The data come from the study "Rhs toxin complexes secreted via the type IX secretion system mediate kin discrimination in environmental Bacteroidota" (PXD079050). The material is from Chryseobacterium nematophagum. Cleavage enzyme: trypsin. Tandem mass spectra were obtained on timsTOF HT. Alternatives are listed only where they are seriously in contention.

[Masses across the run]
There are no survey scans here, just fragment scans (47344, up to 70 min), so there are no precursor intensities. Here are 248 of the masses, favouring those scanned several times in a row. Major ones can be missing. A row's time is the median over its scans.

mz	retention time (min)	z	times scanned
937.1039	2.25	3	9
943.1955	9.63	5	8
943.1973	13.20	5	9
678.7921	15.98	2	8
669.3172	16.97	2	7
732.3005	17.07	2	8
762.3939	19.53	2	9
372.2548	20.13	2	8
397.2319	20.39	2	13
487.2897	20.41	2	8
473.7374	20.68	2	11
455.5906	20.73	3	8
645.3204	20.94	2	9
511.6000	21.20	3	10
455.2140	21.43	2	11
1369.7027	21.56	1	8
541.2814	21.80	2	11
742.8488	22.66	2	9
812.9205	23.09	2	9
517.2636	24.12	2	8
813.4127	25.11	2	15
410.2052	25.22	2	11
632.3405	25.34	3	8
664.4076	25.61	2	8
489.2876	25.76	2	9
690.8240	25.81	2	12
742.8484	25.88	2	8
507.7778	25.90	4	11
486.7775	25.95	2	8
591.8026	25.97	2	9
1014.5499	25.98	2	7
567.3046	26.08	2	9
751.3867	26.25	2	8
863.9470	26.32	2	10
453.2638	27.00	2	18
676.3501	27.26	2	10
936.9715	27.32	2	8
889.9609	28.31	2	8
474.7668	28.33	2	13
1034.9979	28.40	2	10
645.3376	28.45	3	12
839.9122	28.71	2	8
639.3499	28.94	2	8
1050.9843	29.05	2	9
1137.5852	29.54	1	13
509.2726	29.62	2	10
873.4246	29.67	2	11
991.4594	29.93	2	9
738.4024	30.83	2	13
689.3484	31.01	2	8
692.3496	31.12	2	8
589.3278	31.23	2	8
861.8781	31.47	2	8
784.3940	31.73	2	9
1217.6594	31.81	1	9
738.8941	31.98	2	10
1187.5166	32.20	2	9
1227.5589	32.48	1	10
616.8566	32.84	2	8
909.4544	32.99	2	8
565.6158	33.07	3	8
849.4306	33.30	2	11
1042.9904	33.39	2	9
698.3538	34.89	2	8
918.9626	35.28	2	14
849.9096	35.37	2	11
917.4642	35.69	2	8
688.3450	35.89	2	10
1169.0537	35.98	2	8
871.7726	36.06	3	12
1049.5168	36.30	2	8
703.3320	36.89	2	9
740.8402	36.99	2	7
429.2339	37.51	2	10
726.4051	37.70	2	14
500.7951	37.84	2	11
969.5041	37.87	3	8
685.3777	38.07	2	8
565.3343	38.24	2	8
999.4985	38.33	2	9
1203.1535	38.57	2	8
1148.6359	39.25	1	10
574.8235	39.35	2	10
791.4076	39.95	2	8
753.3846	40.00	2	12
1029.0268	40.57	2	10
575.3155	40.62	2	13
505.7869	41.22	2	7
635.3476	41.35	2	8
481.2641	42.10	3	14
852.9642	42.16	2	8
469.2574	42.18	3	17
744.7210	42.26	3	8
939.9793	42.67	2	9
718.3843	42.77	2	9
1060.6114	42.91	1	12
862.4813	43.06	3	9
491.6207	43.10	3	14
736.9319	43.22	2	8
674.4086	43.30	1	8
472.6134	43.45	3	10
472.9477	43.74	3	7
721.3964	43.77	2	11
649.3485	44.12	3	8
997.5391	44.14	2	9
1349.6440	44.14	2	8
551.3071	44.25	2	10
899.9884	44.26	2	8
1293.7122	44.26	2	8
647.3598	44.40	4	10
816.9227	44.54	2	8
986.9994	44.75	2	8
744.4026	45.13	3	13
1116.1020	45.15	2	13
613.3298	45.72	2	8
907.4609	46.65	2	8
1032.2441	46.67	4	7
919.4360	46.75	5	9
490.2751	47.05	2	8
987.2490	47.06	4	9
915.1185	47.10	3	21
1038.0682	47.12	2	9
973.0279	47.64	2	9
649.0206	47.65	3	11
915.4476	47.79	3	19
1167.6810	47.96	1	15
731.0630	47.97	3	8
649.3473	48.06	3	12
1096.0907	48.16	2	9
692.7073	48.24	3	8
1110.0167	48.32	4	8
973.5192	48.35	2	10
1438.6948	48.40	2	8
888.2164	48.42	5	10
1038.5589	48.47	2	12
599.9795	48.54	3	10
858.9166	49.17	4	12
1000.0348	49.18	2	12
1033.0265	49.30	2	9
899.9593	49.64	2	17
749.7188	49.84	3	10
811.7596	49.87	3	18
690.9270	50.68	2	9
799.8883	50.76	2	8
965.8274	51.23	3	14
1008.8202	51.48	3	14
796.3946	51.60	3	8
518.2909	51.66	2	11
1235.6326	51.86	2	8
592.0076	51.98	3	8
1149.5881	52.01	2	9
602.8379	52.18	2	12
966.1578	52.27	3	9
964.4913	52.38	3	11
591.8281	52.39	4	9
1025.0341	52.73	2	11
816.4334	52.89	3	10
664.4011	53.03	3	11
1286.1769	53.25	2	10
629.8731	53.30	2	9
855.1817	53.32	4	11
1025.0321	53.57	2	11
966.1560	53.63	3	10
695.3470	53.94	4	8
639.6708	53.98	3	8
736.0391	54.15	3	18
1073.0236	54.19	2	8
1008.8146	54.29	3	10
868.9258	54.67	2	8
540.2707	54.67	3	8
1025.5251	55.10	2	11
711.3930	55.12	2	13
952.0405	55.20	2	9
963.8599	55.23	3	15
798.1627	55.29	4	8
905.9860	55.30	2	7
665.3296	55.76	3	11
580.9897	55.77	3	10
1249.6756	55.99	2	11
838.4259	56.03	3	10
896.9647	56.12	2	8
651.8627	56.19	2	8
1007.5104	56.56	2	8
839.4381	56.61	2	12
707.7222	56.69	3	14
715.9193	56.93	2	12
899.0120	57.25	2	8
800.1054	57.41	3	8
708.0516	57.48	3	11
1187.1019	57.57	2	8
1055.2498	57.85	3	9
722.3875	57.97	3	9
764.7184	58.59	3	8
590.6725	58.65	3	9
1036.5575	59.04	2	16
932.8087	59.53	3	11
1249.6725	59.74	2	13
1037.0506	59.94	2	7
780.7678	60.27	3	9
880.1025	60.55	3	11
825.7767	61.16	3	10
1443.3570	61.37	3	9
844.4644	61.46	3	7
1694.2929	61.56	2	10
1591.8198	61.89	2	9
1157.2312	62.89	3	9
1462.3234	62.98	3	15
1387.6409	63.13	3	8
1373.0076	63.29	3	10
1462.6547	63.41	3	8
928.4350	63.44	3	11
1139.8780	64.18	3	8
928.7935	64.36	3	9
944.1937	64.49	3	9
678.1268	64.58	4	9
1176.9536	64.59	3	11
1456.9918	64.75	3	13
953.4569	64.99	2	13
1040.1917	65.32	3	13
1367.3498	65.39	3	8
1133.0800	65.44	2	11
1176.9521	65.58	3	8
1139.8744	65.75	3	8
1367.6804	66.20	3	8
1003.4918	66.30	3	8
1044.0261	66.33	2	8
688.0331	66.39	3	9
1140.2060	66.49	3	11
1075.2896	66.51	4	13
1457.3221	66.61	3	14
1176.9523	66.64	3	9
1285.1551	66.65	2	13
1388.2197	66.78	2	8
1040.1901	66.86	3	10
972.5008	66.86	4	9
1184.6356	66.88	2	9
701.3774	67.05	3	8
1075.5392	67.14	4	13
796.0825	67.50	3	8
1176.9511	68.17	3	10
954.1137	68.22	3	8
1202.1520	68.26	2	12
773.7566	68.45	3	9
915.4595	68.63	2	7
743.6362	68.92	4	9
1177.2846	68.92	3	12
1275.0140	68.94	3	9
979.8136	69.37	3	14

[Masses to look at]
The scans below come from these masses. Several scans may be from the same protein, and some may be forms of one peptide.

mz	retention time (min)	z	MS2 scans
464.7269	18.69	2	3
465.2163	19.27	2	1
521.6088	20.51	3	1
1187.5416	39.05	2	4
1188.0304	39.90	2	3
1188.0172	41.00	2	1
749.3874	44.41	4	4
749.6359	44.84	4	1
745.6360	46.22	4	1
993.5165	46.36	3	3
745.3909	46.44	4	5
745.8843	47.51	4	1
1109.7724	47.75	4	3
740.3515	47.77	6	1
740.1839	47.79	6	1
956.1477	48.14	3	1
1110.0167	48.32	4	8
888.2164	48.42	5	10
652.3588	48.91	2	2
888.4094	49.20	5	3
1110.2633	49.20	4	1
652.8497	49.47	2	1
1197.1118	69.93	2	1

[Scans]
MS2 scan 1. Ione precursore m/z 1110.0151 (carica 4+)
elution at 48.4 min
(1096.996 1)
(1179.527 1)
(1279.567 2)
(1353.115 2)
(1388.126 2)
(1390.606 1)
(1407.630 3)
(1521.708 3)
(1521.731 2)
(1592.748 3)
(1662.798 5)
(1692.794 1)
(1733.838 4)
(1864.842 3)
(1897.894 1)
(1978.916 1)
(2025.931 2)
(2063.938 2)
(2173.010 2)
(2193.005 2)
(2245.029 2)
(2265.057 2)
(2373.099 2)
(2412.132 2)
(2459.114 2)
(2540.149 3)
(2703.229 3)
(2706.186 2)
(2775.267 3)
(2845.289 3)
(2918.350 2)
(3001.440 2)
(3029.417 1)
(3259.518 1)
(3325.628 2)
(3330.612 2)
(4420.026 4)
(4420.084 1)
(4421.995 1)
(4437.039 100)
Peaks accounted for: y20++ 1096.996; b10+ 1179.527; b12-H2O+ 1390.606; b13+ 1521.708; b14+ 1592.748; y15+ 1692.794; y17+ 1864.842; b17+ 1897.894; y37-H2O++ 2025.931; y20+ 2193.005; b20+ 2245.029; b21+ 2373.099; y23+ 2540.149; y24+ 2703.229; y26+ 2845.289; y28+ 3029.417; prec+ 4437.039
Candidate peptides:
1. RPN(+0.98)GYNQSNFTQIAAAYEFAQSIGDYSTNSPNHHGTPPQR (confidence 0.30)
2. RPNGYNQSNFTQIAAAYEFAQSIGDYSTNSPNHHGTPPQR selected as M+1 (confidence 0.15)
3. RPNGYNQ(+0.98)SNFTQIAAAYEFAQSIGDYSTNSPNHHGTPPQR (confidence 0.05)
4. RPNGYNQSNFTQ(+0.98)IAAAYEFAQSIGDYSTNSPNHHGTPPQR (confidence 0.05)
From: Metalloprotease (D1632_01470, A0A3M7LD28), if the peptide is right

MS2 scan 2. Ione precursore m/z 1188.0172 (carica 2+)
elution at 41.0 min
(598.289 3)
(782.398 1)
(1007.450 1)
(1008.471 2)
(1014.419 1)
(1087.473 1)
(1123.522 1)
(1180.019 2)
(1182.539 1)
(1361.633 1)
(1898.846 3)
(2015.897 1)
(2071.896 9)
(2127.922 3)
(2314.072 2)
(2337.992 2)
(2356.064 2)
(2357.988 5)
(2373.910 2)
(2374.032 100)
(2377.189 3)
Peaks accounted for: y6+ 598.289; y8+ 782.398; y18++ 1007.450; b8+ 1014.419; y13+ 1361.633; y17+ 1898.846
Candidate peptides:
1. FVN(+0.98)DPYNYNSTYNAISYSGGK (confidence 0.60)
2. FVNDPYNYNSTYNAISYSGGK selected as M+1 (confidence 0.05)
From: Metalloprotease (D1632_01470, A0A3M7LD28), if the peptide is right

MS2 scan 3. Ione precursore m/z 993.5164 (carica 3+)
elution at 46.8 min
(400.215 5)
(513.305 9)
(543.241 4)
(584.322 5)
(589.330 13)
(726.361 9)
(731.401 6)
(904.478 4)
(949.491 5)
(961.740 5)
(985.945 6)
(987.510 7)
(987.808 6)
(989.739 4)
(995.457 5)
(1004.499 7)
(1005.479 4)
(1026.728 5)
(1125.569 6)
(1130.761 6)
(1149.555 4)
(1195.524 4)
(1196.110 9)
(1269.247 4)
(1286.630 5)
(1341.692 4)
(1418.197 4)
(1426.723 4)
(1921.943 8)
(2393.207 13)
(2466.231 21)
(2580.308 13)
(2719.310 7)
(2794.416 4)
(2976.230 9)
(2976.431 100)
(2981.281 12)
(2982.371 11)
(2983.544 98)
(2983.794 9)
Peaks accounted for: b4+ 400.215; b5+ 513.305; y5+ 589.330; y13++ 726.361; b7+ 731.401; prec-H2O+++ 987.510; y17+ 1921.943; y22+ 2466.231; b25+ 2719.310
Candidate peptides:
1. KGDVLAFNIVNIQDSSSNKDMITNNLK (confidence 0.90)
From: Uncharacterized protein (D1632_15940, A0A3M7LA08)

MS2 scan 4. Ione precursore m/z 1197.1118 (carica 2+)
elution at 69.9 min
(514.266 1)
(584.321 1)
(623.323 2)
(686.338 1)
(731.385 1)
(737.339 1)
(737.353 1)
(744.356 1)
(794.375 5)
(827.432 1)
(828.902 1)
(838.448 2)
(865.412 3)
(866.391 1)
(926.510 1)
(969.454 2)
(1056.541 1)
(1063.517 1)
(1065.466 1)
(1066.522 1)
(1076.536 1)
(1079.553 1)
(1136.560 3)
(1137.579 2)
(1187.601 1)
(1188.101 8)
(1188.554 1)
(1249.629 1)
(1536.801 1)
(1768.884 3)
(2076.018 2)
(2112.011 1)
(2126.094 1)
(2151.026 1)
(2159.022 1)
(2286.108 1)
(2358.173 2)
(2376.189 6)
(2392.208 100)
Peaks accounted for: -
Candidate peptides: no reliable match
A peptide near this m/z would explain some peaks: QLGGSATAGLEASLGTLAGNFDSVR (2+, m/z 1196.61): b6+ 514.266; y6+ 737.353; y7+ 794.375; y8+ 865.412; y10+ 1079.553

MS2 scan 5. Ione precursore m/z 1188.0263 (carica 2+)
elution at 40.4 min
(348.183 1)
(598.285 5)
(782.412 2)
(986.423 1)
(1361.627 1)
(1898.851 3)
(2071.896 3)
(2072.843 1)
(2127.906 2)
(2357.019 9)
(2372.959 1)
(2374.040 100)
Peaks accounted for: y4+ 348.183; y6+ 598.285; y8+ 782.412; y13+ 1361.627; y17+ 1898.851
Candidate peptides:
1. FVN(+0.98)DPYNYNSTYNAISYSGGK (confidence 0.50)
2. FVNDPYNYNSTYNAISYSGGK selected as M+1 (confidence 0.30)
From: Metalloprotease (D1632_01470, A0A3M7LD28), if the peptide is right

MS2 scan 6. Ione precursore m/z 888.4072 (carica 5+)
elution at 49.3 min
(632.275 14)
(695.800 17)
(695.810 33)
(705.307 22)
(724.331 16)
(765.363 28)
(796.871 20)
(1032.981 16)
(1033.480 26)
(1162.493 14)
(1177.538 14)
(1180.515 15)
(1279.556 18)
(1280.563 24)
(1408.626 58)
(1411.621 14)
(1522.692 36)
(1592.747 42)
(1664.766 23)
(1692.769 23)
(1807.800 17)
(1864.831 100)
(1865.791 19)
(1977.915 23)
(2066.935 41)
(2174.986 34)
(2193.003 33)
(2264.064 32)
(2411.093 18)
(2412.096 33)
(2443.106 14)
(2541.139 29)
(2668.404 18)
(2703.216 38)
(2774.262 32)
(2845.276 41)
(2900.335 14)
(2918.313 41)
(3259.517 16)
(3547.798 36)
Peaks accounted for: b11-NH3++ 632.275; b12-H2O++ 695.810; y14++ 765.363; b14++ 796.871; y19++ 1032.981; y19++ M+1 1033.480; b10-NH3+ 1162.493; b11+ 1280.563; b12+ 1408.626; b14+ 1592.747; y15+ 1692.769; y16+ 1807.800; y17+ 1864.831; y18+ 1977.915; y20-H2O+ 2174.986; y20+ 2193.003; y21+ 2264.064; y22+ 2411.093; y22+ M+1 2412.096; b22-NH3+ 2443.106; y24+ 2703.216; y25+ 2774.262; y26+ 2845.276
Candidate peptides:
1. RPN(+0.98)GYNQSNFTQIAAAYEFAQSIGDYSTNSPNHHGTPPQR selected as M+1 (confidence 0.70)
2. RPN(+0.98)GYNQSNFTQ(+0.98)IAAAYEFAQSIGDYSTNSPNHHGTPPQR (confidence 0.05)
3. RPN(+0.98)GYNQSNFTQIAAAYEFAQ(+0.98)SIGDYSTNSPNHHGTPPQR (confidence 0.05)
From: Metalloprotease (D1632_01470, A0A3M7LD28), if the peptide is right

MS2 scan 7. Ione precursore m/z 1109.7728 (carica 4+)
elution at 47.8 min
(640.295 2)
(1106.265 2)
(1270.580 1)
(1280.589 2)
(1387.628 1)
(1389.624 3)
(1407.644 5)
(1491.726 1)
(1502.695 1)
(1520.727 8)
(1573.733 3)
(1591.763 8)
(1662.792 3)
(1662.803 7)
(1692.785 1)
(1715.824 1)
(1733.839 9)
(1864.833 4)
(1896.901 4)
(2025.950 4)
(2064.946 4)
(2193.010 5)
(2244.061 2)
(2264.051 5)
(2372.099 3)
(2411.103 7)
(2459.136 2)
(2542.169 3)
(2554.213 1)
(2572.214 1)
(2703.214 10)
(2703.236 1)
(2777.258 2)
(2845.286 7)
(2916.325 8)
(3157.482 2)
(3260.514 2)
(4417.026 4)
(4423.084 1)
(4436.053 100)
Peaks accounted for: b11++ 640.295; y23++ 1270.580; y25++ 1387.628; b12-H2O+ 1389.624; b12+ 1407.644; b13-H2O+ 1502.695; b13+ 1520.727; b14-H2O+ 1573.733; b14+ 1591.763; b15+ 1662.803; y15+ 1692.785; b16-H2O+ 1715.824; b16+ 1733.839; y17+ 1864.833; b17+ 1896.901; b18+ 2025.950; y19+ 2064.946; y20+ 2193.010; b20+ 2244.061; y21+ 2264.051; b21+ 2372.099; y22+ 2411.103; b22+ 2459.136; b23-H2O+ 2554.213; b23+ 2572.214; y24+ 2703.214; y26+ 2845.286; y27+ 2916.325; y29+ 3157.482; prec+ 4436.053
Candidate peptides:
1. RPNGYNQSNFTQIAAAYEFAQSIGDYSTNSPNHHGTPPQR (confidence 0.90)
From: Metalloprotease (D1632_01470, A0A3M7LD28)

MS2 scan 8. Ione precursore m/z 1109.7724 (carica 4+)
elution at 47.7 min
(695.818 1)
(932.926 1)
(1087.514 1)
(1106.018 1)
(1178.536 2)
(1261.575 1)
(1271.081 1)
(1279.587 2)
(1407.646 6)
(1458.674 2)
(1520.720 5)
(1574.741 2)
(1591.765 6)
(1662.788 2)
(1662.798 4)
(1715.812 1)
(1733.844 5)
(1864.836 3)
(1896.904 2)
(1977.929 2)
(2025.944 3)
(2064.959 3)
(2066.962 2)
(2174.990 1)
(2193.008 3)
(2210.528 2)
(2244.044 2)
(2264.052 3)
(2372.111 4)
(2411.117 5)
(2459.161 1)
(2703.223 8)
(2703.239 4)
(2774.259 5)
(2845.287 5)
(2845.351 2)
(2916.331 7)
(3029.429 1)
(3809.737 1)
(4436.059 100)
The same precursor as scan 7 and at about the same time. Shared peaks include scan 7's y17+, y19+, y20+, y21+, y22+, y24+, y26+ and y27+.
Peaks accounted for: b12-NH3++ 695.818; y17++ 932.926; b10+ 1178.536; b11-H2O+ 1261.575; b11+ 1279.587; b12+ 1407.646; y27++ 1458.674; b13+ 1520.720; b14-NH3+ 1574.741; b14+ 1591.765; b15+ 1662.798; b16-H2O+ 1715.812; b16+ 1733.844; y17+ 1864.836; b17+ 1896.904; y18+ 1977.929; b18+ 2025.944; y19+ 2064.959; y20-H2O+ 2174.990; y20+ 2193.008; b20+ 2244.044; y21+ 2264.052; b21+ 2372.111; y22+ 2411.117; b22+ 2459.161; y24+ 2703.223; y25+ 2774.259; y26+ 2845.287; y27+ 2916.331; y28+ 3029.429; prec+ 4436.059
Candidate peptides:
1. RPNGYNQSNFTQIAAAYEFAQSIGDYSTNSPNHHGTPPQR (confidence 0.90)
From: Metalloprotease (D1632_01470, A0A3M7LD28)

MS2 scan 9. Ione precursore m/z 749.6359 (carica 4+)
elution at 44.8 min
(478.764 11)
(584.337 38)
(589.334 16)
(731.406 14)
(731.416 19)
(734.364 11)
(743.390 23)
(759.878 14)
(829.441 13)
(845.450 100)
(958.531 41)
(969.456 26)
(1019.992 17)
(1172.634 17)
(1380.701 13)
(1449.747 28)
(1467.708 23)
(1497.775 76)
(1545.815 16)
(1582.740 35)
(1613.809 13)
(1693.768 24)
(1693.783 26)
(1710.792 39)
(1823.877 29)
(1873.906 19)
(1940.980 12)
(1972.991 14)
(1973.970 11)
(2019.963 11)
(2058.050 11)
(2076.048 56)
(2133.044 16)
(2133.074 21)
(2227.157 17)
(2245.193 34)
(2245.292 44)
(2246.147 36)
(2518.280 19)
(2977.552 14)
Peaks accounted for: b6+ 584.337; y5+ 589.334; b7+ 731.406; y13++ 734.364; b8+ 845.450; b9+ 958.531; y17++ 969.456; y12+ 1380.701; y13+ 1467.708; y14+ 1582.740; y15-NH3+ 1693.768; y15+ 1710.792; y16+ 1823.877; y18-CH4SO+ 1972.991; y18-NH3+ 2019.963; y19-NH3+ 2133.044; y20-H2O+ 2246.147
Candidate peptides:
1. KGDVLAFNIVNIQDSSSNKDM(+15.99)ITNNLK selected as M+1 (confidence 0.50)
2. KGDVLAFNIVN(+0.98)IQDSSSNKDM(+15.99)ITNNLK (confidence 0.30)
From: Uncharacterized protein (D1632_15940, A0A3M7LA08), if the peptide is right

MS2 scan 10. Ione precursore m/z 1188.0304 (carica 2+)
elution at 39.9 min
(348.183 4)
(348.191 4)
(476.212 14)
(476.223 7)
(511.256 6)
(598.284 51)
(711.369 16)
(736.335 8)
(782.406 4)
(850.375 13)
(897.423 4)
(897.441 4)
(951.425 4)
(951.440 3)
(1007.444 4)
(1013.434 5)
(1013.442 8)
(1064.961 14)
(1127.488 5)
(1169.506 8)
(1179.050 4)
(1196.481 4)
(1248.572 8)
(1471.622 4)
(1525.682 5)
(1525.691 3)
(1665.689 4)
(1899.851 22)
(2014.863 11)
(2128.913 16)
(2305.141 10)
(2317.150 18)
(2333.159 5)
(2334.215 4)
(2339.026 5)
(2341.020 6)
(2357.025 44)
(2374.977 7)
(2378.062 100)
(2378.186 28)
Peaks accounted for: y4+ 348.191; b4+ 476.212; y5+ 511.256; y6+ 598.284; y7+ 711.369; b6+ 736.335; y8+ 782.406; b7+ 850.375; y9+ 897.423; b8+ 1013.434; y19++ 1064.961; b9+ 1127.488; b10-H2O+ 1196.481; y12+ 1248.572; y14+ 1525.682; y17+ 1899.851; y18+ 2014.863; y19+ 2128.913
Candidate peptides:
1. FVNDPYNYNSTYN(+0.98)AISYSGGK (confidence 0.99)
From: Metalloprotease (D1632_01470, A0A3M7LD28)

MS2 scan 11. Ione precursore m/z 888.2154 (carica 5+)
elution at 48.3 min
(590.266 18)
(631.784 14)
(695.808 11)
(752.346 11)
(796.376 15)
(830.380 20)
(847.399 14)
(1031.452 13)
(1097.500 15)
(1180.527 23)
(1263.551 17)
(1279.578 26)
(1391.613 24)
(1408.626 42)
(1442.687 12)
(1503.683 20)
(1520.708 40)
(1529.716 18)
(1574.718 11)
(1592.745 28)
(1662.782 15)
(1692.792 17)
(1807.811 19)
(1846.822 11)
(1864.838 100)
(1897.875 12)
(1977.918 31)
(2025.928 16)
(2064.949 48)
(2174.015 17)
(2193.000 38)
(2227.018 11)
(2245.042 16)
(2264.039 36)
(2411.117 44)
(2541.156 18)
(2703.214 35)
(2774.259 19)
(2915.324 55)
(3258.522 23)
Relative to scan 7, this peptide measures about 0.98 Da heavier. The peaks in common include scan 7's y15+, y17+, y19+, y20+, y21+, y22+ and y24+. Moved by the same mass: that scan's b12+ to 1408.626, b14+ to 1592.745, b17+ to 1897.875, b20+ to 2245.042.
Peaks accounted for: b11-NH3++ 631.784; b12-H2O++ 695.808; b13-H2O++ 752.346; b7+ 830.380; y23+++ 847.399; b9+ 1031.452; b11+ 1279.578; b12-NH3+ 1391.613; b12+ 1408.626; y13+ 1442.687; b13-H2O+ 1503.683; y14+ 1529.716; b14-H2O+ 1574.718; b14+ 1592.745; y15+ 1692.792; y16+ 1807.811; y17-H2O+ 1846.822; y17+ 1864.838; b17+ 1897.875; y18+ 1977.918; y19+ 2064.949; b19+ 2174.015; y20+ 2193.000; b20-H2O+ 2227.018; b20+ 2245.042; y21+ 2264.039; y22+ 2411.117; y24+ 2703.214; y25+ 2774.259
Candidate peptides:
1. RPNGYNQSNFTQ(+0.98)IAAAYEFAQSIGDYSTNSPNHHGTPPQR (confidence 0.65)
2. RPNGYNQSNFTQIAAAYEFAQSIGDYSTNSPNHHGTPPQR selected as M+1 (confidence 0.20)
From: Metalloprotease (D1632_01470, A0A3M7LD28), if the peptide is right

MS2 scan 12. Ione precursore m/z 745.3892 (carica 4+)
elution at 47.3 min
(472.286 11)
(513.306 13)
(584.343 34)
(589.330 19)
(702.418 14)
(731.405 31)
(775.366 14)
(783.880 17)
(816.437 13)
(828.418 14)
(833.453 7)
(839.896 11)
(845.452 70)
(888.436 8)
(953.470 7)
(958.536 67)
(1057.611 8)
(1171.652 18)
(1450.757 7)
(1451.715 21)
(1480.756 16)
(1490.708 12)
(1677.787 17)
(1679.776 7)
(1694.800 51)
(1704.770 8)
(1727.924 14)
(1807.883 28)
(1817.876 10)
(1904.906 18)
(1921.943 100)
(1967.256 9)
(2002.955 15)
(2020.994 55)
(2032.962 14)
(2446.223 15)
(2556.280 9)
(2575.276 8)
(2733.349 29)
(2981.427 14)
Same neutral mass as scan 3, in a different charge state and at about the same time. Shared peaks include that scan's b5+, b7+, y5+ and y17+.
Peaks accounted for: b5+ 513.306; b6+ 584.343; y5+ 589.330; y6+ 702.418; b7+ 731.405; y14-NH3++ 775.366; y14++ 783.880; y7-NH3+ 816.437; b8-NH3+ 828.418; y7+ 833.453; b8+ 845.452; b9+ 958.536; b10+ 1057.611; b11+ 1171.652; y13+ 1451.715; y15-NH3+ 1677.787; y15+ 1694.800; y16+ 1807.883; y17-NH3+ 1904.906; y17+ 1921.943; y18-H2O+ 2002.955; y18+ 2020.994
Candidate peptides:
1. KGDVLAFNIVNIQDSSSNKDMITNNLK (confidence 0.99)
From: Uncharacterized protein (D1632_15940, A0A3M7LA08)

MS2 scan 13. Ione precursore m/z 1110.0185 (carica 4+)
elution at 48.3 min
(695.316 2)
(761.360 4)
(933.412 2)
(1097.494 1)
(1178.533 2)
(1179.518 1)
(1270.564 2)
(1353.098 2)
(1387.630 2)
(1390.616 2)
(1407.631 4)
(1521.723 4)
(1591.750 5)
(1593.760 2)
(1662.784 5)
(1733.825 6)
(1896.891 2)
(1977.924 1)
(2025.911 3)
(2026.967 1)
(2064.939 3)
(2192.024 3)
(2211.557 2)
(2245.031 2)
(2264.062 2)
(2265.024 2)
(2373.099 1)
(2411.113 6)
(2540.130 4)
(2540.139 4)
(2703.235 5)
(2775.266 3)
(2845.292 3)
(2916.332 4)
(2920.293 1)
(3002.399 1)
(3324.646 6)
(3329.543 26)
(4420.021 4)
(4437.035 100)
Peaks accounted for: b12-H2O++ 695.316; b10+ 1178.533; y23++ 1270.564; y25++ 1387.630; b12-NH3+ 1390.616; b12+ 1407.631; b14+ 1591.750; b15+ 1662.784; b16+ 1733.825; b17+ 1896.891; y18+ 1977.924; b18+ 2025.911; y19+ 2064.939; y21+ 2264.062; y22+ 2411.113; y23+ 2540.139; y24+ 2703.235; y26+ 2845.292; y27+ 2916.332
Candidate peptides:
1. RPNGYNQSNFTQIAAAYEFAQSIGDYSTNSPNHHGTPPQR selected as M+1 (confidence 0.60)
2. RPN(+0.98)GYNQSNFTQIAAAYEFAQSIGDYSTNSPNHHGTPPQR (confidence 0.10)
From: Metalloprotease (D1632_01470, A0A3M7LD28), if the peptide is right

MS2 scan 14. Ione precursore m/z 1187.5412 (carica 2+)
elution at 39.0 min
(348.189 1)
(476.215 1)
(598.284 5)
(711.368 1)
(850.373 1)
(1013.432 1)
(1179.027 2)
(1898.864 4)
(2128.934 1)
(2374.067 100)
Against scan 10, the neutral mass is about 0.98 Da lighter. Recurring here: scan 10's b4+, b7+, b8+, y4+, y6+ and y7+. Shifted by that mass: scan 10's y17+ to 1898.864.
Peaks accounted for: y4+ 348.189; b4+ 476.215; y6+ 598.284; y7+ 711.368; b7+ 850.373; b8+ 1013.432; prec-NH3++ 1179.027; y17+ 1898.864; prec+ 2374.067
Candidate peptides:
1. FVNDPYNYNSTYNAISYSGGK (confidence 0.90)
From: Metalloprotease (D1632_01470, A0A3M7LD28)

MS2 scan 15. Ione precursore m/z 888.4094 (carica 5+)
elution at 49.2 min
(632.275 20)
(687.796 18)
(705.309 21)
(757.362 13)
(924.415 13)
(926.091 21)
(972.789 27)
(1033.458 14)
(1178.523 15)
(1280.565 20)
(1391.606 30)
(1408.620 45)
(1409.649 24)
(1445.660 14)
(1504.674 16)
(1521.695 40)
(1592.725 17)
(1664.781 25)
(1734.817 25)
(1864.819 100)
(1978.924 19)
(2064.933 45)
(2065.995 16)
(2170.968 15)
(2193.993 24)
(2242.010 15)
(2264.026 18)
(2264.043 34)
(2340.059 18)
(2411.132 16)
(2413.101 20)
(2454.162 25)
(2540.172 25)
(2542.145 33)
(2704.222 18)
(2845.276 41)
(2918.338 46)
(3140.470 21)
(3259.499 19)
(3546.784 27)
Peaks accounted for: b11-NH3++ 632.275; y17-NH3++ 924.415; b21-H2O++ 1178.523; b11+ 1280.565; b12-NH3+ 1391.606; b12+ 1408.620; b13-NH3+ 1504.674; b13+ 1521.695; b14+ 1592.725; b16+ 1734.817; y17+ 1864.819; y19+ 2064.933; y20+ 2193.993; y24+ 2704.222; y29-H2O+ 3140.470; y30+ 3259.499
Candidate peptides:
1. RPN(+0.98)GYNQSNFTQIAAAYEFAQ(+0.98)SIGDYSTNSPNHHGTPPQR (confidence 0.15)
2. RPN(+0.98)GYNQSNFTQIAAAYEFAQSIGDYSTNSPNHHGTPPQR selected as M+1 (confidence 0.10)
3. RPN(+0.98)GYNQSNFTQIAAAYEFAQSIGDYSTNSPNHHGTPPQ(+0.98)R (confidence 0.05)
From: Metalloprotease (D1632_01470, A0A3M7LD28), if the peptide is right

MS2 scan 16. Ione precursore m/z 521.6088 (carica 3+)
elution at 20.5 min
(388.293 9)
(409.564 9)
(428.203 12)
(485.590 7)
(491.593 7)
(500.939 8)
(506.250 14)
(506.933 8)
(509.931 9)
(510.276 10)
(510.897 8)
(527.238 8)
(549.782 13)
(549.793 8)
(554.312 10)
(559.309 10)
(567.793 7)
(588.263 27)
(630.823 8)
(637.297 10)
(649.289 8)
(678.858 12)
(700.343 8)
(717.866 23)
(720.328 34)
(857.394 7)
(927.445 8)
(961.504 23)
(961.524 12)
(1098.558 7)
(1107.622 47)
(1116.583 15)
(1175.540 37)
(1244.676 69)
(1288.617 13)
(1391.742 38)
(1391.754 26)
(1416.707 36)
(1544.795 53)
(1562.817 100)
Peaks accounted for: -
Candidate peptides: none found

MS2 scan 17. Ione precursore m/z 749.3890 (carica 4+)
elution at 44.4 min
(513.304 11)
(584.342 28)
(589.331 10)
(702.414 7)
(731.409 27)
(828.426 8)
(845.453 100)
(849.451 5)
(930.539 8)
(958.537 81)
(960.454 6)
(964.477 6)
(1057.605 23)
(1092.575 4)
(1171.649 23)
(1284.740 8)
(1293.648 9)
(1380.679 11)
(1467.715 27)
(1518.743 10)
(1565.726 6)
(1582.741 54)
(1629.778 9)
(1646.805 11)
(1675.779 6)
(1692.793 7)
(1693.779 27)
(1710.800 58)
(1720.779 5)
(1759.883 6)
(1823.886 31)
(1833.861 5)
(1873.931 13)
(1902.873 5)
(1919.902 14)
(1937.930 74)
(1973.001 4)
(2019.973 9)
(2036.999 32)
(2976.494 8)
Compared with scan 12, this peptide measures about 16.00 Da heavier. The peaks in common include that scan's b6+, b7+, b8+, b9+, b10+, b11+, y5+ and y6+. Moved by the same mass: scan 12's y7+ to 849.451, y13+ to 1467.715, y15+ to 1710.800, y16+ to 1823.886, y17+ to 1937.930.
Peaks accounted for: b5+ 513.304; b6+ 584.342; y5+ 589.331; y6+ 702.414; b7+ 731.409; b8-NH3+ 828.426; b8+ 845.453; y7+ 849.451; a9+ 930.539; b9+ 958.537; y17-H2O++ 960.454; y8+ 964.477; b10+ 1057.605; y9+ 1092.575; b11+ 1171.649; b12+ 1284.740; y11+ 1293.648; y12+ 1380.679; y13+ 1467.715; y14-CH4SO+ 1518.743; y14-NH3+ 1565.726; y14+ 1582.741; y15-CH4SO+ 1646.805; y15-H2O+ 1692.793; y15-NH3+ 1693.779; y15+ 1710.800; y16-CH4SO+ 1759.883; y16+ 1823.886; y17-CH4SO+ 1873.931; y17-H2O+ 1919.902; y17+ 1937.930; y18-CH4SO+ 1973.001; y18-NH3+ 2019.973; y18+ 2036.999
Candidate peptides:
1. KGDVLAFNIVNIQDSSSNKDM(+15.99)ITNNLK (confidence 0.99)
From: Uncharacterized protein (D1632_15940, A0A3M7LA08)

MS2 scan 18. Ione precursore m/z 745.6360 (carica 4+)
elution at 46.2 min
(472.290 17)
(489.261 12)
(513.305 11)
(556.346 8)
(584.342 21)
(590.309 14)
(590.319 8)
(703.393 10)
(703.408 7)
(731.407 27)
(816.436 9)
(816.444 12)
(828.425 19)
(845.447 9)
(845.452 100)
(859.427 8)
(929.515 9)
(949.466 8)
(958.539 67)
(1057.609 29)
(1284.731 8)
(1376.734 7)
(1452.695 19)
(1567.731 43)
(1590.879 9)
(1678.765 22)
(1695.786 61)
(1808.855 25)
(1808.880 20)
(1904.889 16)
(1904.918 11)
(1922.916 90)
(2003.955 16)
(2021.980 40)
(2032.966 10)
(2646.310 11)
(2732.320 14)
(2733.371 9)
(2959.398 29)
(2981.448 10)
Compared with scan 12, this peptide measures about 0.99 Da heavier. Recurring here: scan 12's b5+, b6+, b7+, b8+, b9+ and b10+. Moved by the same mass: scan 12's y5+ to 590.319, y6+ to 703.393, y13+ to 1452.695, y15+ to 1695.786, y16+ to 1808.880.
Peaks accounted for: y4+ 489.261; b5+ 513.305; a6+ 556.346; b6+ 584.342; y5+ 590.319; y6+ 703.393; b7+ 731.407; y7-H2O+ 816.436; b8-NH3+ 828.425; b8+ 845.452; y8+ 949.466; b9+ 958.539; b10+ 1057.609; b12+ 1284.731; y13+ 1452.695; y14+ 1567.731; y15-NH3+ 1678.765; y15+ 1695.786; y16+ 1808.880; y17-H2O+ 1904.889; y17+ 1922.916; y18-H2O+ 2003.955; y18+ 2021.980
Candidate peptides:
1. KGDVLAFNIVNIQDSSSNKDMITNN(+0.98)LK (confidence 0.50)
2. KGDVLAFNIVNIQDSSSNKDMITN(+0.98)NLK (confidence 0.45)
From: Uncharacterized protein (D1632_15940, A0A3M7LA08)

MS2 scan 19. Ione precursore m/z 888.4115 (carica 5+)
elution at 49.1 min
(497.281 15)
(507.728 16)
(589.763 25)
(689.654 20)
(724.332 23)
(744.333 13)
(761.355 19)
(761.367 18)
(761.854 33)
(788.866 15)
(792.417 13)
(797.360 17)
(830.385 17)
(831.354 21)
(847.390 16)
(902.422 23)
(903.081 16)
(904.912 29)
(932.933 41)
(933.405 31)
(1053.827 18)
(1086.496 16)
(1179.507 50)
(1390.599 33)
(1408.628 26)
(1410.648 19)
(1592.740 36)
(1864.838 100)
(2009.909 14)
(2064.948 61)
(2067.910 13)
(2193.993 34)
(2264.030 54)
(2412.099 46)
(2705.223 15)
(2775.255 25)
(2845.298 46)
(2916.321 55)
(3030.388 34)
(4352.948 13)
Peaks accounted for: y4+ 497.281; b9-H2O++ 507.728; b13++ 761.355; b13++ M+1 761.854; y7+ 792.417; b7+ 830.385; y17++ 932.933; b10+ 1179.507; b12-H2O+ 1390.599; b12+ 1408.628; b14+ 1592.740; y17+ 1864.838; b18-NH3+ 2009.909; y19+ 2064.948; y20+ 2193.993; y22+ 2412.099; y25+ 2775.255; y28+ 3030.388
Candidate peptides:
1. RPNGYNQSN(+0.98)FTQIAAAYEFAQ(+0.98)SIGDYSTNSPNHHGTPPQR (confidence 0.15)
2. RPNGYNQSN(+0.98)FTQIAAAYEFAQSIGDYSTNSPNHHGTPPQR selected as M+1 (confidence 0.15)
3. RPNGYNQSN(+0.98)FTQIAAAYEFAQSIGDYSTN(+0.98)SPNHHGTPPQR (confidence 0.10)
4. RPNGYNQSN(+0.98)FTQIAAAYEFAQSIGDYSTNSPN(+0.98)HHGTPPQR (confidence 0.10)
From: Metalloprotease (D1632_01470, A0A3M7LD28), if the peptide is right

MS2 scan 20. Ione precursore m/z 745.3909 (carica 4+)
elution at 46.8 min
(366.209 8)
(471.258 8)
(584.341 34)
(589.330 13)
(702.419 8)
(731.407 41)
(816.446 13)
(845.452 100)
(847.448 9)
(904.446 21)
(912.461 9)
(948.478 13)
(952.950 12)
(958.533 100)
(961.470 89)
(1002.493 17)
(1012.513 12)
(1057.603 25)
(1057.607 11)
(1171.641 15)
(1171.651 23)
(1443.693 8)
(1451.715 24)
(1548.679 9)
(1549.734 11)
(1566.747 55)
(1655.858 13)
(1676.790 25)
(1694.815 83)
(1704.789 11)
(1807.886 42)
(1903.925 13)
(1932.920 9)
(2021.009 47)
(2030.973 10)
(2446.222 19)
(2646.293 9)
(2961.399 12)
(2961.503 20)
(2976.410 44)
The same precursor as scan 12 and at about the same time. Recurring here: scan 12's b10+, b11+, y5+, y6+, y13+, y15+, y16+ and y18+.
Peaks accounted for: b7++ 366.209; y4-NH3+ 471.258; b6+ 584.341; y5+ 589.330; y6+ 702.419; b7+ 731.407; b8+ 845.452; y16++ 904.446; y8+ 948.478; y17-NH3++ 952.950; b9+ 958.533; y17++ 961.470; y18-NH3++ 1002.493; b10+ 1057.603; b11+ 1171.651; y13+ 1451.715; y14-NH3+ 1549.734; y14+ 1566.747; y15-H2O+ 1676.790; y15+ 1694.815; y16+ 1807.886; y17-H2O+ 1903.925; y18+ 2021.009
Candidate peptides:
1. KGDVLAFNIVNIQDSSSNKDMITNNLK (confidence 0.90)
From: Uncharacterized protein (D1632_15940, A0A3M7LA08)

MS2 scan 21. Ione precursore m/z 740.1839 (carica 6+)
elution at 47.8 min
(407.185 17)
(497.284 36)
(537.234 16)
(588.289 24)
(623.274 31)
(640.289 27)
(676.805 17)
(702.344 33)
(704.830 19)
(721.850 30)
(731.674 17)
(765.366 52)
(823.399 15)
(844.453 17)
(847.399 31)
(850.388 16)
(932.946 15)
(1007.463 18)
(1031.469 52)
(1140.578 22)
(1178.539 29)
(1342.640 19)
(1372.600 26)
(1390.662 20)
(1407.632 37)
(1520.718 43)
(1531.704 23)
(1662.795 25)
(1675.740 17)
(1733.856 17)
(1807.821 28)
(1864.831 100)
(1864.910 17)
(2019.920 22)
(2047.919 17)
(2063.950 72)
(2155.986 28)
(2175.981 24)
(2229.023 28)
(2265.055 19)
The same neutral mass as scan 8, in a different charge state and at about the same time. Shared peaks include scan 8's b10+, b12+, b13+, b15+, b16+ and y17+.
Peaks accounted for: b7-NH3++ 407.185; y4+ 497.284; b5+ 588.289; b11++ 640.289; b6+ 702.344; y13++ 721.850; y20+++ 731.674; y14++ 765.366; b15-NH3++ 823.399; y23+++ 847.399; b9+ 1031.469; y10+ 1140.578; b10+ 1178.539; b12+ 1407.632; b13+ 1520.718; b15+ 1662.795; y15-NH3+ 1675.740; b16+ 1733.856; y16+ 1807.821; y17+ 1864.831; y19-NH3+ 2047.919; b19-NH3+ 2155.986; y20-NH3+ 2175.981
Candidate peptides:
1. RPNGYNQSNFTQIAAAYEFAQSIGDYSTNSPNHHGTPPQR (confidence 0.90)
From: Metalloprotease (D1632_01470, A0A3M7LD28)

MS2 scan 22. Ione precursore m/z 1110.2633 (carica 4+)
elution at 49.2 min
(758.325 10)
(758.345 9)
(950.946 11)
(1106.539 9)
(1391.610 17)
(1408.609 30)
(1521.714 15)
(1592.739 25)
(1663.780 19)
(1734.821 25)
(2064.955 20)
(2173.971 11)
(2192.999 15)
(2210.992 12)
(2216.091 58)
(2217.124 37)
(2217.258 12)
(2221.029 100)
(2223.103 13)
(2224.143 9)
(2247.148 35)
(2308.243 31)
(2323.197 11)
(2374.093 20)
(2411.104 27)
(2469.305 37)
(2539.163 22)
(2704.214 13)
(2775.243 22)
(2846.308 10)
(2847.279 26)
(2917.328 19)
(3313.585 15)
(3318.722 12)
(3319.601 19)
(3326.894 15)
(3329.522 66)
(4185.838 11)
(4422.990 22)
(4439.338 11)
Peaks accounted for: b12-NH3+ 1391.610; b12+ 1408.609; b13+ 1521.714; b14+ 1592.739; b15+ 1663.780; b16+ 1734.821; y19+ 2064.955; b19+ 2173.971; y20+ 2192.999; y22+ 2411.104
Candidate peptides:
1. RPN(+0.98)GYNQSNFTQIAAAYEFAQSIGDYSTNSPNHHGTPPQR selected as M+1 (confidence 0.30)
2. RPN(+0.98)GYNQSNFTQIAAAYEFAQ(+0.98)SIGDYSTNSPNHHGTPPQR (confidence 0.10)
From: Metalloprotease (D1632_01470, A0A3M7LD28), if the peptide is right

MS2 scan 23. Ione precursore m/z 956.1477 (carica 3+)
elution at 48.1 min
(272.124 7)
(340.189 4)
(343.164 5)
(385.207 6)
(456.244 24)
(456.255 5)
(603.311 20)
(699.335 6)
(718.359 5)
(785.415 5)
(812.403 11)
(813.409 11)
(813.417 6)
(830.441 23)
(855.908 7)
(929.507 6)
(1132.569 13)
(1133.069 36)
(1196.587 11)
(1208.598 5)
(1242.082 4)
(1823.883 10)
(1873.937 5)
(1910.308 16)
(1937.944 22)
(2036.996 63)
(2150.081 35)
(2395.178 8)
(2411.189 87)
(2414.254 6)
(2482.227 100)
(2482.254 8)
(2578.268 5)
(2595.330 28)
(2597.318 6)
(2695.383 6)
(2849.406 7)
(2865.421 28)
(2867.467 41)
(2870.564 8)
Relative to scan 17, this peptide measures about 128.11 Da lighter. The peaks in common include that scan's y16+, y17+ and y18+. Moved by the same mass: that scan's b5+ to 385.207 (b4+ here), b6+ to 456.244 (b5+ here), b7+ to 603.311 (b6+ here), b9+ to 830.441 (b8+ here), b10+ to 929.507 (b9+ here).
Peaks accounted for: b3+ 272.124; b4+ 385.207; b5+ 456.244; b6+ 603.311; b7-H2O+ 699.335; b8-NH3+ 813.417; b8+ 830.441; y15++ 855.908; b9+ 929.507; y20++ 1132.569; y16+ 1823.883; y17-CH4SO+ 1873.937; y17+ 1937.944; y18+ 2036.996; y19+ 2150.081; y21+ 2411.189; y22+ 2482.227; y23-NH3+ 2578.268; y23+ 2595.330
Candidate peptides:
1. GDVLAFNIVNIQDSSSNKDM(+15.99)ITNNLK (confidence 0.90)
From: Uncharacterized protein (D1632_15940, A0A3M7LA08)

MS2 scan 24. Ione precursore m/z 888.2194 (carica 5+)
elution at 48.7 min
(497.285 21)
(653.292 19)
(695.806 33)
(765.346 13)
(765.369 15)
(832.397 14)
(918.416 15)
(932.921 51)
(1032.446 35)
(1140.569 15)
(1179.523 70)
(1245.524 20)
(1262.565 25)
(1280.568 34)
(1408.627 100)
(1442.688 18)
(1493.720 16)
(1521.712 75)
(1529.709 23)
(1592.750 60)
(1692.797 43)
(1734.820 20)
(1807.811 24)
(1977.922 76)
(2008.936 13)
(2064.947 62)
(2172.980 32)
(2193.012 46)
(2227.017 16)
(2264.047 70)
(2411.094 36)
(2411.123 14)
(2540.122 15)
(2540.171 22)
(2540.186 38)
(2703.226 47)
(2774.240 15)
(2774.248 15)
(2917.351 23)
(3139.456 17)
Compared with scan 7, the neutral mass is about 1.00 Da heavier. Shared peaks include that scan's y15+, y19+, y20+, y21+, y22+ and y24+. Shifted by that mass: that scan's b12+ to 1408.627, b13+ to 1521.712, b14+ to 1592.750, b16+ to 1734.820.
Peaks accounted for: y4+ 497.285; b12-H2O++ 695.806; y14++ 765.369; b15++ 832.397; b8+ 918.416; y17++ 932.921; b9+ 1032.446; y10+ 1140.569; b10+ 1179.523; b11-H2O+ 1262.565; b11+ 1280.568; b12+ 1408.627; y13+ 1442.688; a13+ 1493.720; b13+ 1521.712; y14+ 1529.709; b14+ 1592.750; y15+ 1692.797; b16+ 1734.820; y16+ 1807.811; y18+ 1977.922; b18-H2O+ 2008.936; y19+ 2064.947; y20+ 2193.012; b20-H2O+ 2227.017; y21+ 2264.047; y22+ 2411.123; y23+ 2540.171; y24+ 2703.226; y25+ 2774.248; y29-H2O+ 3139.456
Candidate peptides:
1. RPN(+0.98)GYNQSNFTQIAAAYEFAQSIGDYSTNSPNHHGTPPQR (confidence 0.65)
2. RPNGYNQ(+0.98)SNFTQIAAAYEFAQSIGDYSTNSPNHHGTPPQR (confidence 0.15)
3. RPNGYN(+0.98)QSNFTQIAAAYEFAQSIGDYSTNSPNHHGTPPQR (confidence 0.10)
From: Metalloprotease (D1632_01470, A0A3M7LD28)

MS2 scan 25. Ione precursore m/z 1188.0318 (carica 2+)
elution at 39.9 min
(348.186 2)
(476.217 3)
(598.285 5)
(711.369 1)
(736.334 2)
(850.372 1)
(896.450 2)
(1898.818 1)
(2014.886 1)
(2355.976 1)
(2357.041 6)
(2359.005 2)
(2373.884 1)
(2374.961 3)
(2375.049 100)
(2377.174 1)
The same precursor as scan 10 and at about the same time. A modification may sit on another residue here, which would move the fragments between the two sites. Shared peaks include scan 10's b4+, b6+, b7+, y4+, y6+, y7+ and y18+.
Peaks accounted for: y4+ 348.186; b4+ 476.217; y6+ 598.285; y7+ 711.369; b6+ 736.334; b7+ 850.372; y9+ 896.450; y18+ 2014.886; prec+ 2375.049
Candidate peptides:
1. FVNDPYNYN(+0.98)STYNAISYSGGK (confidence 0.60)
2. FVNDPYNYNSTYNAISYSGGK selected as M+1 (confidence 0.15)
3. FVNDPYN(+0.98)YNSTYNAISYSGGK (confidence 0.05)
From: Metalloprotease (D1632_01470, A0A3M7LD28), if the peptide is right

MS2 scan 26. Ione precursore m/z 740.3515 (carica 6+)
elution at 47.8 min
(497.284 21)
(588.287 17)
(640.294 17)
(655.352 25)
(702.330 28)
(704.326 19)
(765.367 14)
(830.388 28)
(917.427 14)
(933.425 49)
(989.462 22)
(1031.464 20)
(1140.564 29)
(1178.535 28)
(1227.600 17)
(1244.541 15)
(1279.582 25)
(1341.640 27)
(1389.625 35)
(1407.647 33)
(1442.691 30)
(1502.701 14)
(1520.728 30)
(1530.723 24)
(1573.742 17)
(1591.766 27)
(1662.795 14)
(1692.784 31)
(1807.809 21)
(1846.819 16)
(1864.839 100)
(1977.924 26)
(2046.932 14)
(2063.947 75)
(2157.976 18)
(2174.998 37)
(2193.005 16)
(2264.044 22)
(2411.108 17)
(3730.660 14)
Peaks accounted for: y4+ 497.284; b5+ 588.287; b11++ 640.294; y6+ 655.352; b6+ 702.330; b12++ 704.326; y14++ 765.367; b7+ 830.388; b8+ 917.427; y18++ 989.462; b9+ 1031.464; y10+ 1140.564; b10+ 1178.535; y11+ 1227.600; b11+ 1279.582; y12+ 1341.640; b12-H2O+ 1389.625; b12+ 1407.647; y13+ 1442.691; b13-H2O+ 1502.701; b13+ 1520.728; b14-H2O+ 1573.742; b14+ 1591.766; b15+ 1662.795; y15+ 1692.784; y16+ 1807.809; y17-H2O+ 1846.819; y17+ 1864.839; y18+ 1977.924; y19-H2O+ 2046.932; y20-H2O+ 2174.998; y20+ 2193.005; y21+ 2264.044; y22+ 2411.108
Candidate peptides:
1. RPNGYNQSNFTQIAAAYEFAQSIGDYSTNSPNHHGTPPQR selected as M+1 (confidence 0.99)
From: Metalloprotease (D1632_01470, A0A3M7LD28)

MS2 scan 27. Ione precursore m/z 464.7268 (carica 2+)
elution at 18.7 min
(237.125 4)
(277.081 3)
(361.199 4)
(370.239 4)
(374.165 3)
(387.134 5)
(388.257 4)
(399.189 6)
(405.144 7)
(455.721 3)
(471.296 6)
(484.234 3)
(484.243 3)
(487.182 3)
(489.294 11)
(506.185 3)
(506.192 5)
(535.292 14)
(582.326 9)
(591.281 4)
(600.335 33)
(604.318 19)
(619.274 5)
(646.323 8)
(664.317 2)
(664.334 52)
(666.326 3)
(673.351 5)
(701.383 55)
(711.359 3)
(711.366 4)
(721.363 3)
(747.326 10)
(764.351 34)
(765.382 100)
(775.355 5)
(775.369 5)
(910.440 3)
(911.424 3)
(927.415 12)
Peaks accounted for: a2+ 237.125; internal EM(+15.99)Q-H2O 387.134; y3+ 388.257; internal EM(+15.99)Q 405.144; prec-H2O++ 455.721; y4-CH4SO+ 471.296; internal TEM(+15.99)Q 506.192; y4+ 535.292; y5-CH4SO+ 600.335; y5-H2O+ 646.323; y5+ 664.334; y6-CH4SO+ 701.383; y6+ 765.382
Candidate peptides:
1. YTEM(+15.99)QLK (confidence 0.99)
From: Uncharacterized protein (D1632_15940, A0A3M7LA08)

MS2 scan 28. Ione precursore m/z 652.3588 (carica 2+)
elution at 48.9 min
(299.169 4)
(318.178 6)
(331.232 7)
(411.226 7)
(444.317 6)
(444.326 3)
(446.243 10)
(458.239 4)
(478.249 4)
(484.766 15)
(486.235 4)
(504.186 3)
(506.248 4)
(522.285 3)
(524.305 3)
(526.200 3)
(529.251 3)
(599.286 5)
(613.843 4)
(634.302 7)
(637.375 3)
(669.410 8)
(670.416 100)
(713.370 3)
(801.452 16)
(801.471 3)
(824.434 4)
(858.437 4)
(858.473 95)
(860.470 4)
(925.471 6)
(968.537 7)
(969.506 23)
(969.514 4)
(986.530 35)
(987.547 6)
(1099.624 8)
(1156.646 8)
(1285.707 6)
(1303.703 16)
Peaks accounted for: internal GLQ 299.169; b3+ 318.178; y3+ 331.232; y4+ 444.317; b4+ 446.243; y9-H2O++ 484.766; b5-NH3+ 486.235; internal PEIAL 524.305; b6+ 634.302; y6+ 670.416; y7+ 801.452; y8+ 858.473; y9-H2O+ 968.537; y9-NH3+ 969.506; y9+ 986.530; y10+ 1099.624; y11+ 1156.646; prec+ 1303.703
Candidate peptides:
1. FGLQGMPEIALK (confidence 0.99)
From: SRPBCC family protein (D1631_08195, A0A3M7TEG5)

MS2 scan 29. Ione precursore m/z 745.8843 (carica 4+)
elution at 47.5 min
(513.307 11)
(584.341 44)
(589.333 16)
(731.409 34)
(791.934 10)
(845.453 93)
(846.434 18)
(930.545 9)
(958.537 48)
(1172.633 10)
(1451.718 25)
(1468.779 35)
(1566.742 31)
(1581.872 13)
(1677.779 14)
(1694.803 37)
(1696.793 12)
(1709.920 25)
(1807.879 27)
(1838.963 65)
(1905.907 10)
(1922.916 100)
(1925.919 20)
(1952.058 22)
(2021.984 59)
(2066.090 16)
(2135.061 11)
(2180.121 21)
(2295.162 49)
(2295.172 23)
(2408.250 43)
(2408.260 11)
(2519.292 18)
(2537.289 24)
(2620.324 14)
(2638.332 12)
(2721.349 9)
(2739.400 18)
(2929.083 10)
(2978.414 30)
Peaks accounted for: b5+ 513.307; b6+ 584.341; y5+ 589.333; b7+ 731.409; b8+ 845.453; a9+ 930.545; b9+ 958.537; b11+ 1172.633; y13+ 1451.718; y14+ 1566.742; y15-NH3+ 1677.779; y15+ 1694.803; y16+ 1807.879; y17+ 1922.916; y18+ 2021.984; y19+ 2135.061
Candidate peptides:
1. KGDVLAFNIVN(+0.98)IQDSSSNKDMITNNLK selected as M+1 (confidence 0.85)
From: Uncharacterized protein (D1632_15940, A0A3M7LA08)

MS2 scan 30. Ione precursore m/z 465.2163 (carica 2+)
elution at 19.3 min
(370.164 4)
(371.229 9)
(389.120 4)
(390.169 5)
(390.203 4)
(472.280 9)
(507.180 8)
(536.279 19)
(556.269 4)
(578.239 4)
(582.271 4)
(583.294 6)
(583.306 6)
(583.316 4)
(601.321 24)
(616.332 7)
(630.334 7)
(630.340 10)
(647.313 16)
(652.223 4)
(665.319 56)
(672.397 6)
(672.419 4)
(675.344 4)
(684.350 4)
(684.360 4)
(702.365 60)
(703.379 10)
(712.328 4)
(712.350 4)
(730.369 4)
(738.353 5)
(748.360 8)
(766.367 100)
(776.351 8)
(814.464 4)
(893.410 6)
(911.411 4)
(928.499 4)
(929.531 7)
Compared with scan 27, the neutral mass is about 0.98 Da heavier. Shifted by that mass: that scan's y4+ to 536.279, y5+ to 665.319, y6+ to 766.367.
Peaks accounted for: y3-H2O+ 371.229; internal M(+15.99)Q(+0.98)L 390.169; y4-CH4SO+ 472.280; y4+ 536.279; y5-CH4SO+ 601.321; y5-H2O+ 647.313; b5-H2O+ 652.223; y5+ 665.319; y6-CH4SO+ 702.365; y6-H2O+ 748.360; y6+ 766.367
Candidate peptides:
1. YTEM(+15.99)Q(+0.98)LK (confidence 0.95)
From: Uncharacterized protein (D1632_15940, A0A3M7LA08)

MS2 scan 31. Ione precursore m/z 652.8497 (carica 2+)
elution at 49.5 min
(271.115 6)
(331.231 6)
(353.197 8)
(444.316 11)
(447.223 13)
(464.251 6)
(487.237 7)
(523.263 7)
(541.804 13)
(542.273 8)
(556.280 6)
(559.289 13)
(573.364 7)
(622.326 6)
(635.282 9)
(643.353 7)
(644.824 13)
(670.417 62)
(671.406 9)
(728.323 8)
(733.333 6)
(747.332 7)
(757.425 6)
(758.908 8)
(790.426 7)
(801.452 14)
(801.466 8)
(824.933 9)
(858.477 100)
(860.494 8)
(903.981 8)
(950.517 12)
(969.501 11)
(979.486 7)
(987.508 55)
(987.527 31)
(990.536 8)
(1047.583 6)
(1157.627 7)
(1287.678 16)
Compared with scan 28, this peptide measures about 0.98 Da heavier. Recurring here: scan 28's y3+, y4+, y6+, y7+ and y8+. Shifted by that mass: scan 28's b4+ to 447.223, b6+ to 635.282, y9+ to 987.527, y11+ to 1157.627.
Peaks accounted for: y3+ 331.231; y4+ 444.316; b4+ 447.223; y10-H2O++ 541.804; y5+ 573.364; b6+ 635.282; y6+ 670.417; y7+ 801.452; y8+ 858.477; y9-H2O+ 969.501; y9+ 987.527; y11+ 1157.627
Candidate peptides:
1. FGLQ(+0.98)GMPEIALK (confidence 0.99)
From: SRPBCC family protein (D1631_08195, A0A3M7TEG5)

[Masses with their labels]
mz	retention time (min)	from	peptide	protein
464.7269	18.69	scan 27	YTEM(+15.99)QLK	Uncharacterized protein (A0A3M7LA08)
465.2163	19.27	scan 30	YTEM(+15.99)Q(+0.98)LK	Uncharacterized protein (A0A3M7LA08)
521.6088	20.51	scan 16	unassigned	-
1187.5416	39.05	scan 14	FVNDPYNYNSTYNAISYSGGK	Metalloprotease (A0A3M7LD28)
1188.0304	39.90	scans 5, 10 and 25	FVNDPYNYNSTYN(+0.98)AISYSGGK	Metalloprotease (A0A3M7LD28)
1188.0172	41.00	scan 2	FVN(+0.98)DPYNYNSTYNAISYSGGK (uncertain)	Metalloprotease (A0A3M7LD28), if the peptide is right
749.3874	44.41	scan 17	KGDVLAFNIVNIQDSSSNKDM(+15.99)ITNNLK	Uncharacterized protein (A0A3M7LA08)
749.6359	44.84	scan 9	KGDVLAFNIVNIQDSSSNKDM(+15.99)ITNNLK selected as M+1 (uncertain)	Uncharacterized protein (A0A3M7LA08), if the peptide is right
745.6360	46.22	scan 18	KGDVLAFNIVNIQDSSSNKDMITNN(+0.98)LK (site uncertain)	Uncharacterized protein (A0A3M7LA08)
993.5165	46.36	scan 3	KGDVLAFNIVNIQDSSSNKDMITNNLK	Uncharacterized protein (A0A3M7LA08)
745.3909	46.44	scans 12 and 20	KGDVLAFNIVNIQDSSSNKDMITNNLK	Uncharacterized protein (A0A3M7LA08)
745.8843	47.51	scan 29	KGDVLAFNIVN(+0.98)IQDSSSNKDMITNNLK selected as M+1	Uncharacterized protein (A0A3M7LA08)
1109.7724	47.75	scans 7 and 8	RPNGYNQSNFTQIAAAYEFAQSIGDYSTNSPNHHGTPPQR	Metalloprotease (A0A3M7LD28)
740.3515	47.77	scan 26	RPNGYNQSNFTQIAAAYEFAQSIGDYSTNSPNHHGTPPQR selected as M+1	Metalloprotease (A0A3M7LD28)
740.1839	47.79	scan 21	RPNGYNQSNFTQIAAAYEFAQSIGDYSTNSPNHHGTPPQR	Metalloprotease (A0A3M7LD28)
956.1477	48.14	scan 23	GDVLAFNIVNIQDSSSNKDM(+15.99)ITNNLK	Uncharacterized protein (A0A3M7LA08)
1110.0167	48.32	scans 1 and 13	RPNGYNQSNFTQIAAAYEFAQSIGDYSTNSPNHHGTPPQR selected as M+1 (uncertain)	Metalloprotease (A0A3M7LD28), if the peptide is right
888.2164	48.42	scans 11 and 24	RPN(+0.98)GYNQSNFTQIAAAYEFAQSIGDYSTNSPNHHGTPPQR (site uncertain)	Metalloprotease (A0A3M7LD28)
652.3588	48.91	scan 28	FGLQGMPEIALK	SRPBCC family protein (A0A3M7TEG5)
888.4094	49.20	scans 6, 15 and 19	RPN(+0.98)GYNQSNFTQIAAAYEFAQSIGDYSTNSPNHHGTPPQR selected as M+1 (uncertain)	Metalloprotease (A0A3M7LD28), if the peptide is right
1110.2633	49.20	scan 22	RPN(+0.98)GYNQSNFTQIAAAYEFAQSIGDYSTNSPNHHGTPPQR selected as M+1 (only a guess)	Metalloprotease (A0A3M7LD28), if the peptide is right
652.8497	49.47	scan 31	FGLQ(+0.98)GMPEIALK	SRPBCC family protein (A0A3M7TEG5)
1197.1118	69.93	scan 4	unassigned	-

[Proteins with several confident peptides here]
- Scans 3, 12, 17, 18, 20, 23, 27, 29 and 30: 3 peptides of Uncharacterized protein (D1632_15940, A0A3M7LA08). These scans cover residues 124-157 of its 161 residues. Scan 9 may belong here too.
- Scans 7, 8, 10, 14, 21, 24 and 26: 2 peptides of Metalloprotease (D1632_01470, A0A3M7LD28). These scans cover residues 98-118 and 181-220 of its 295 residues. Scans 1, 2, 5, 6, 11, 13, 15, 19, 22 and 25 may belong here too.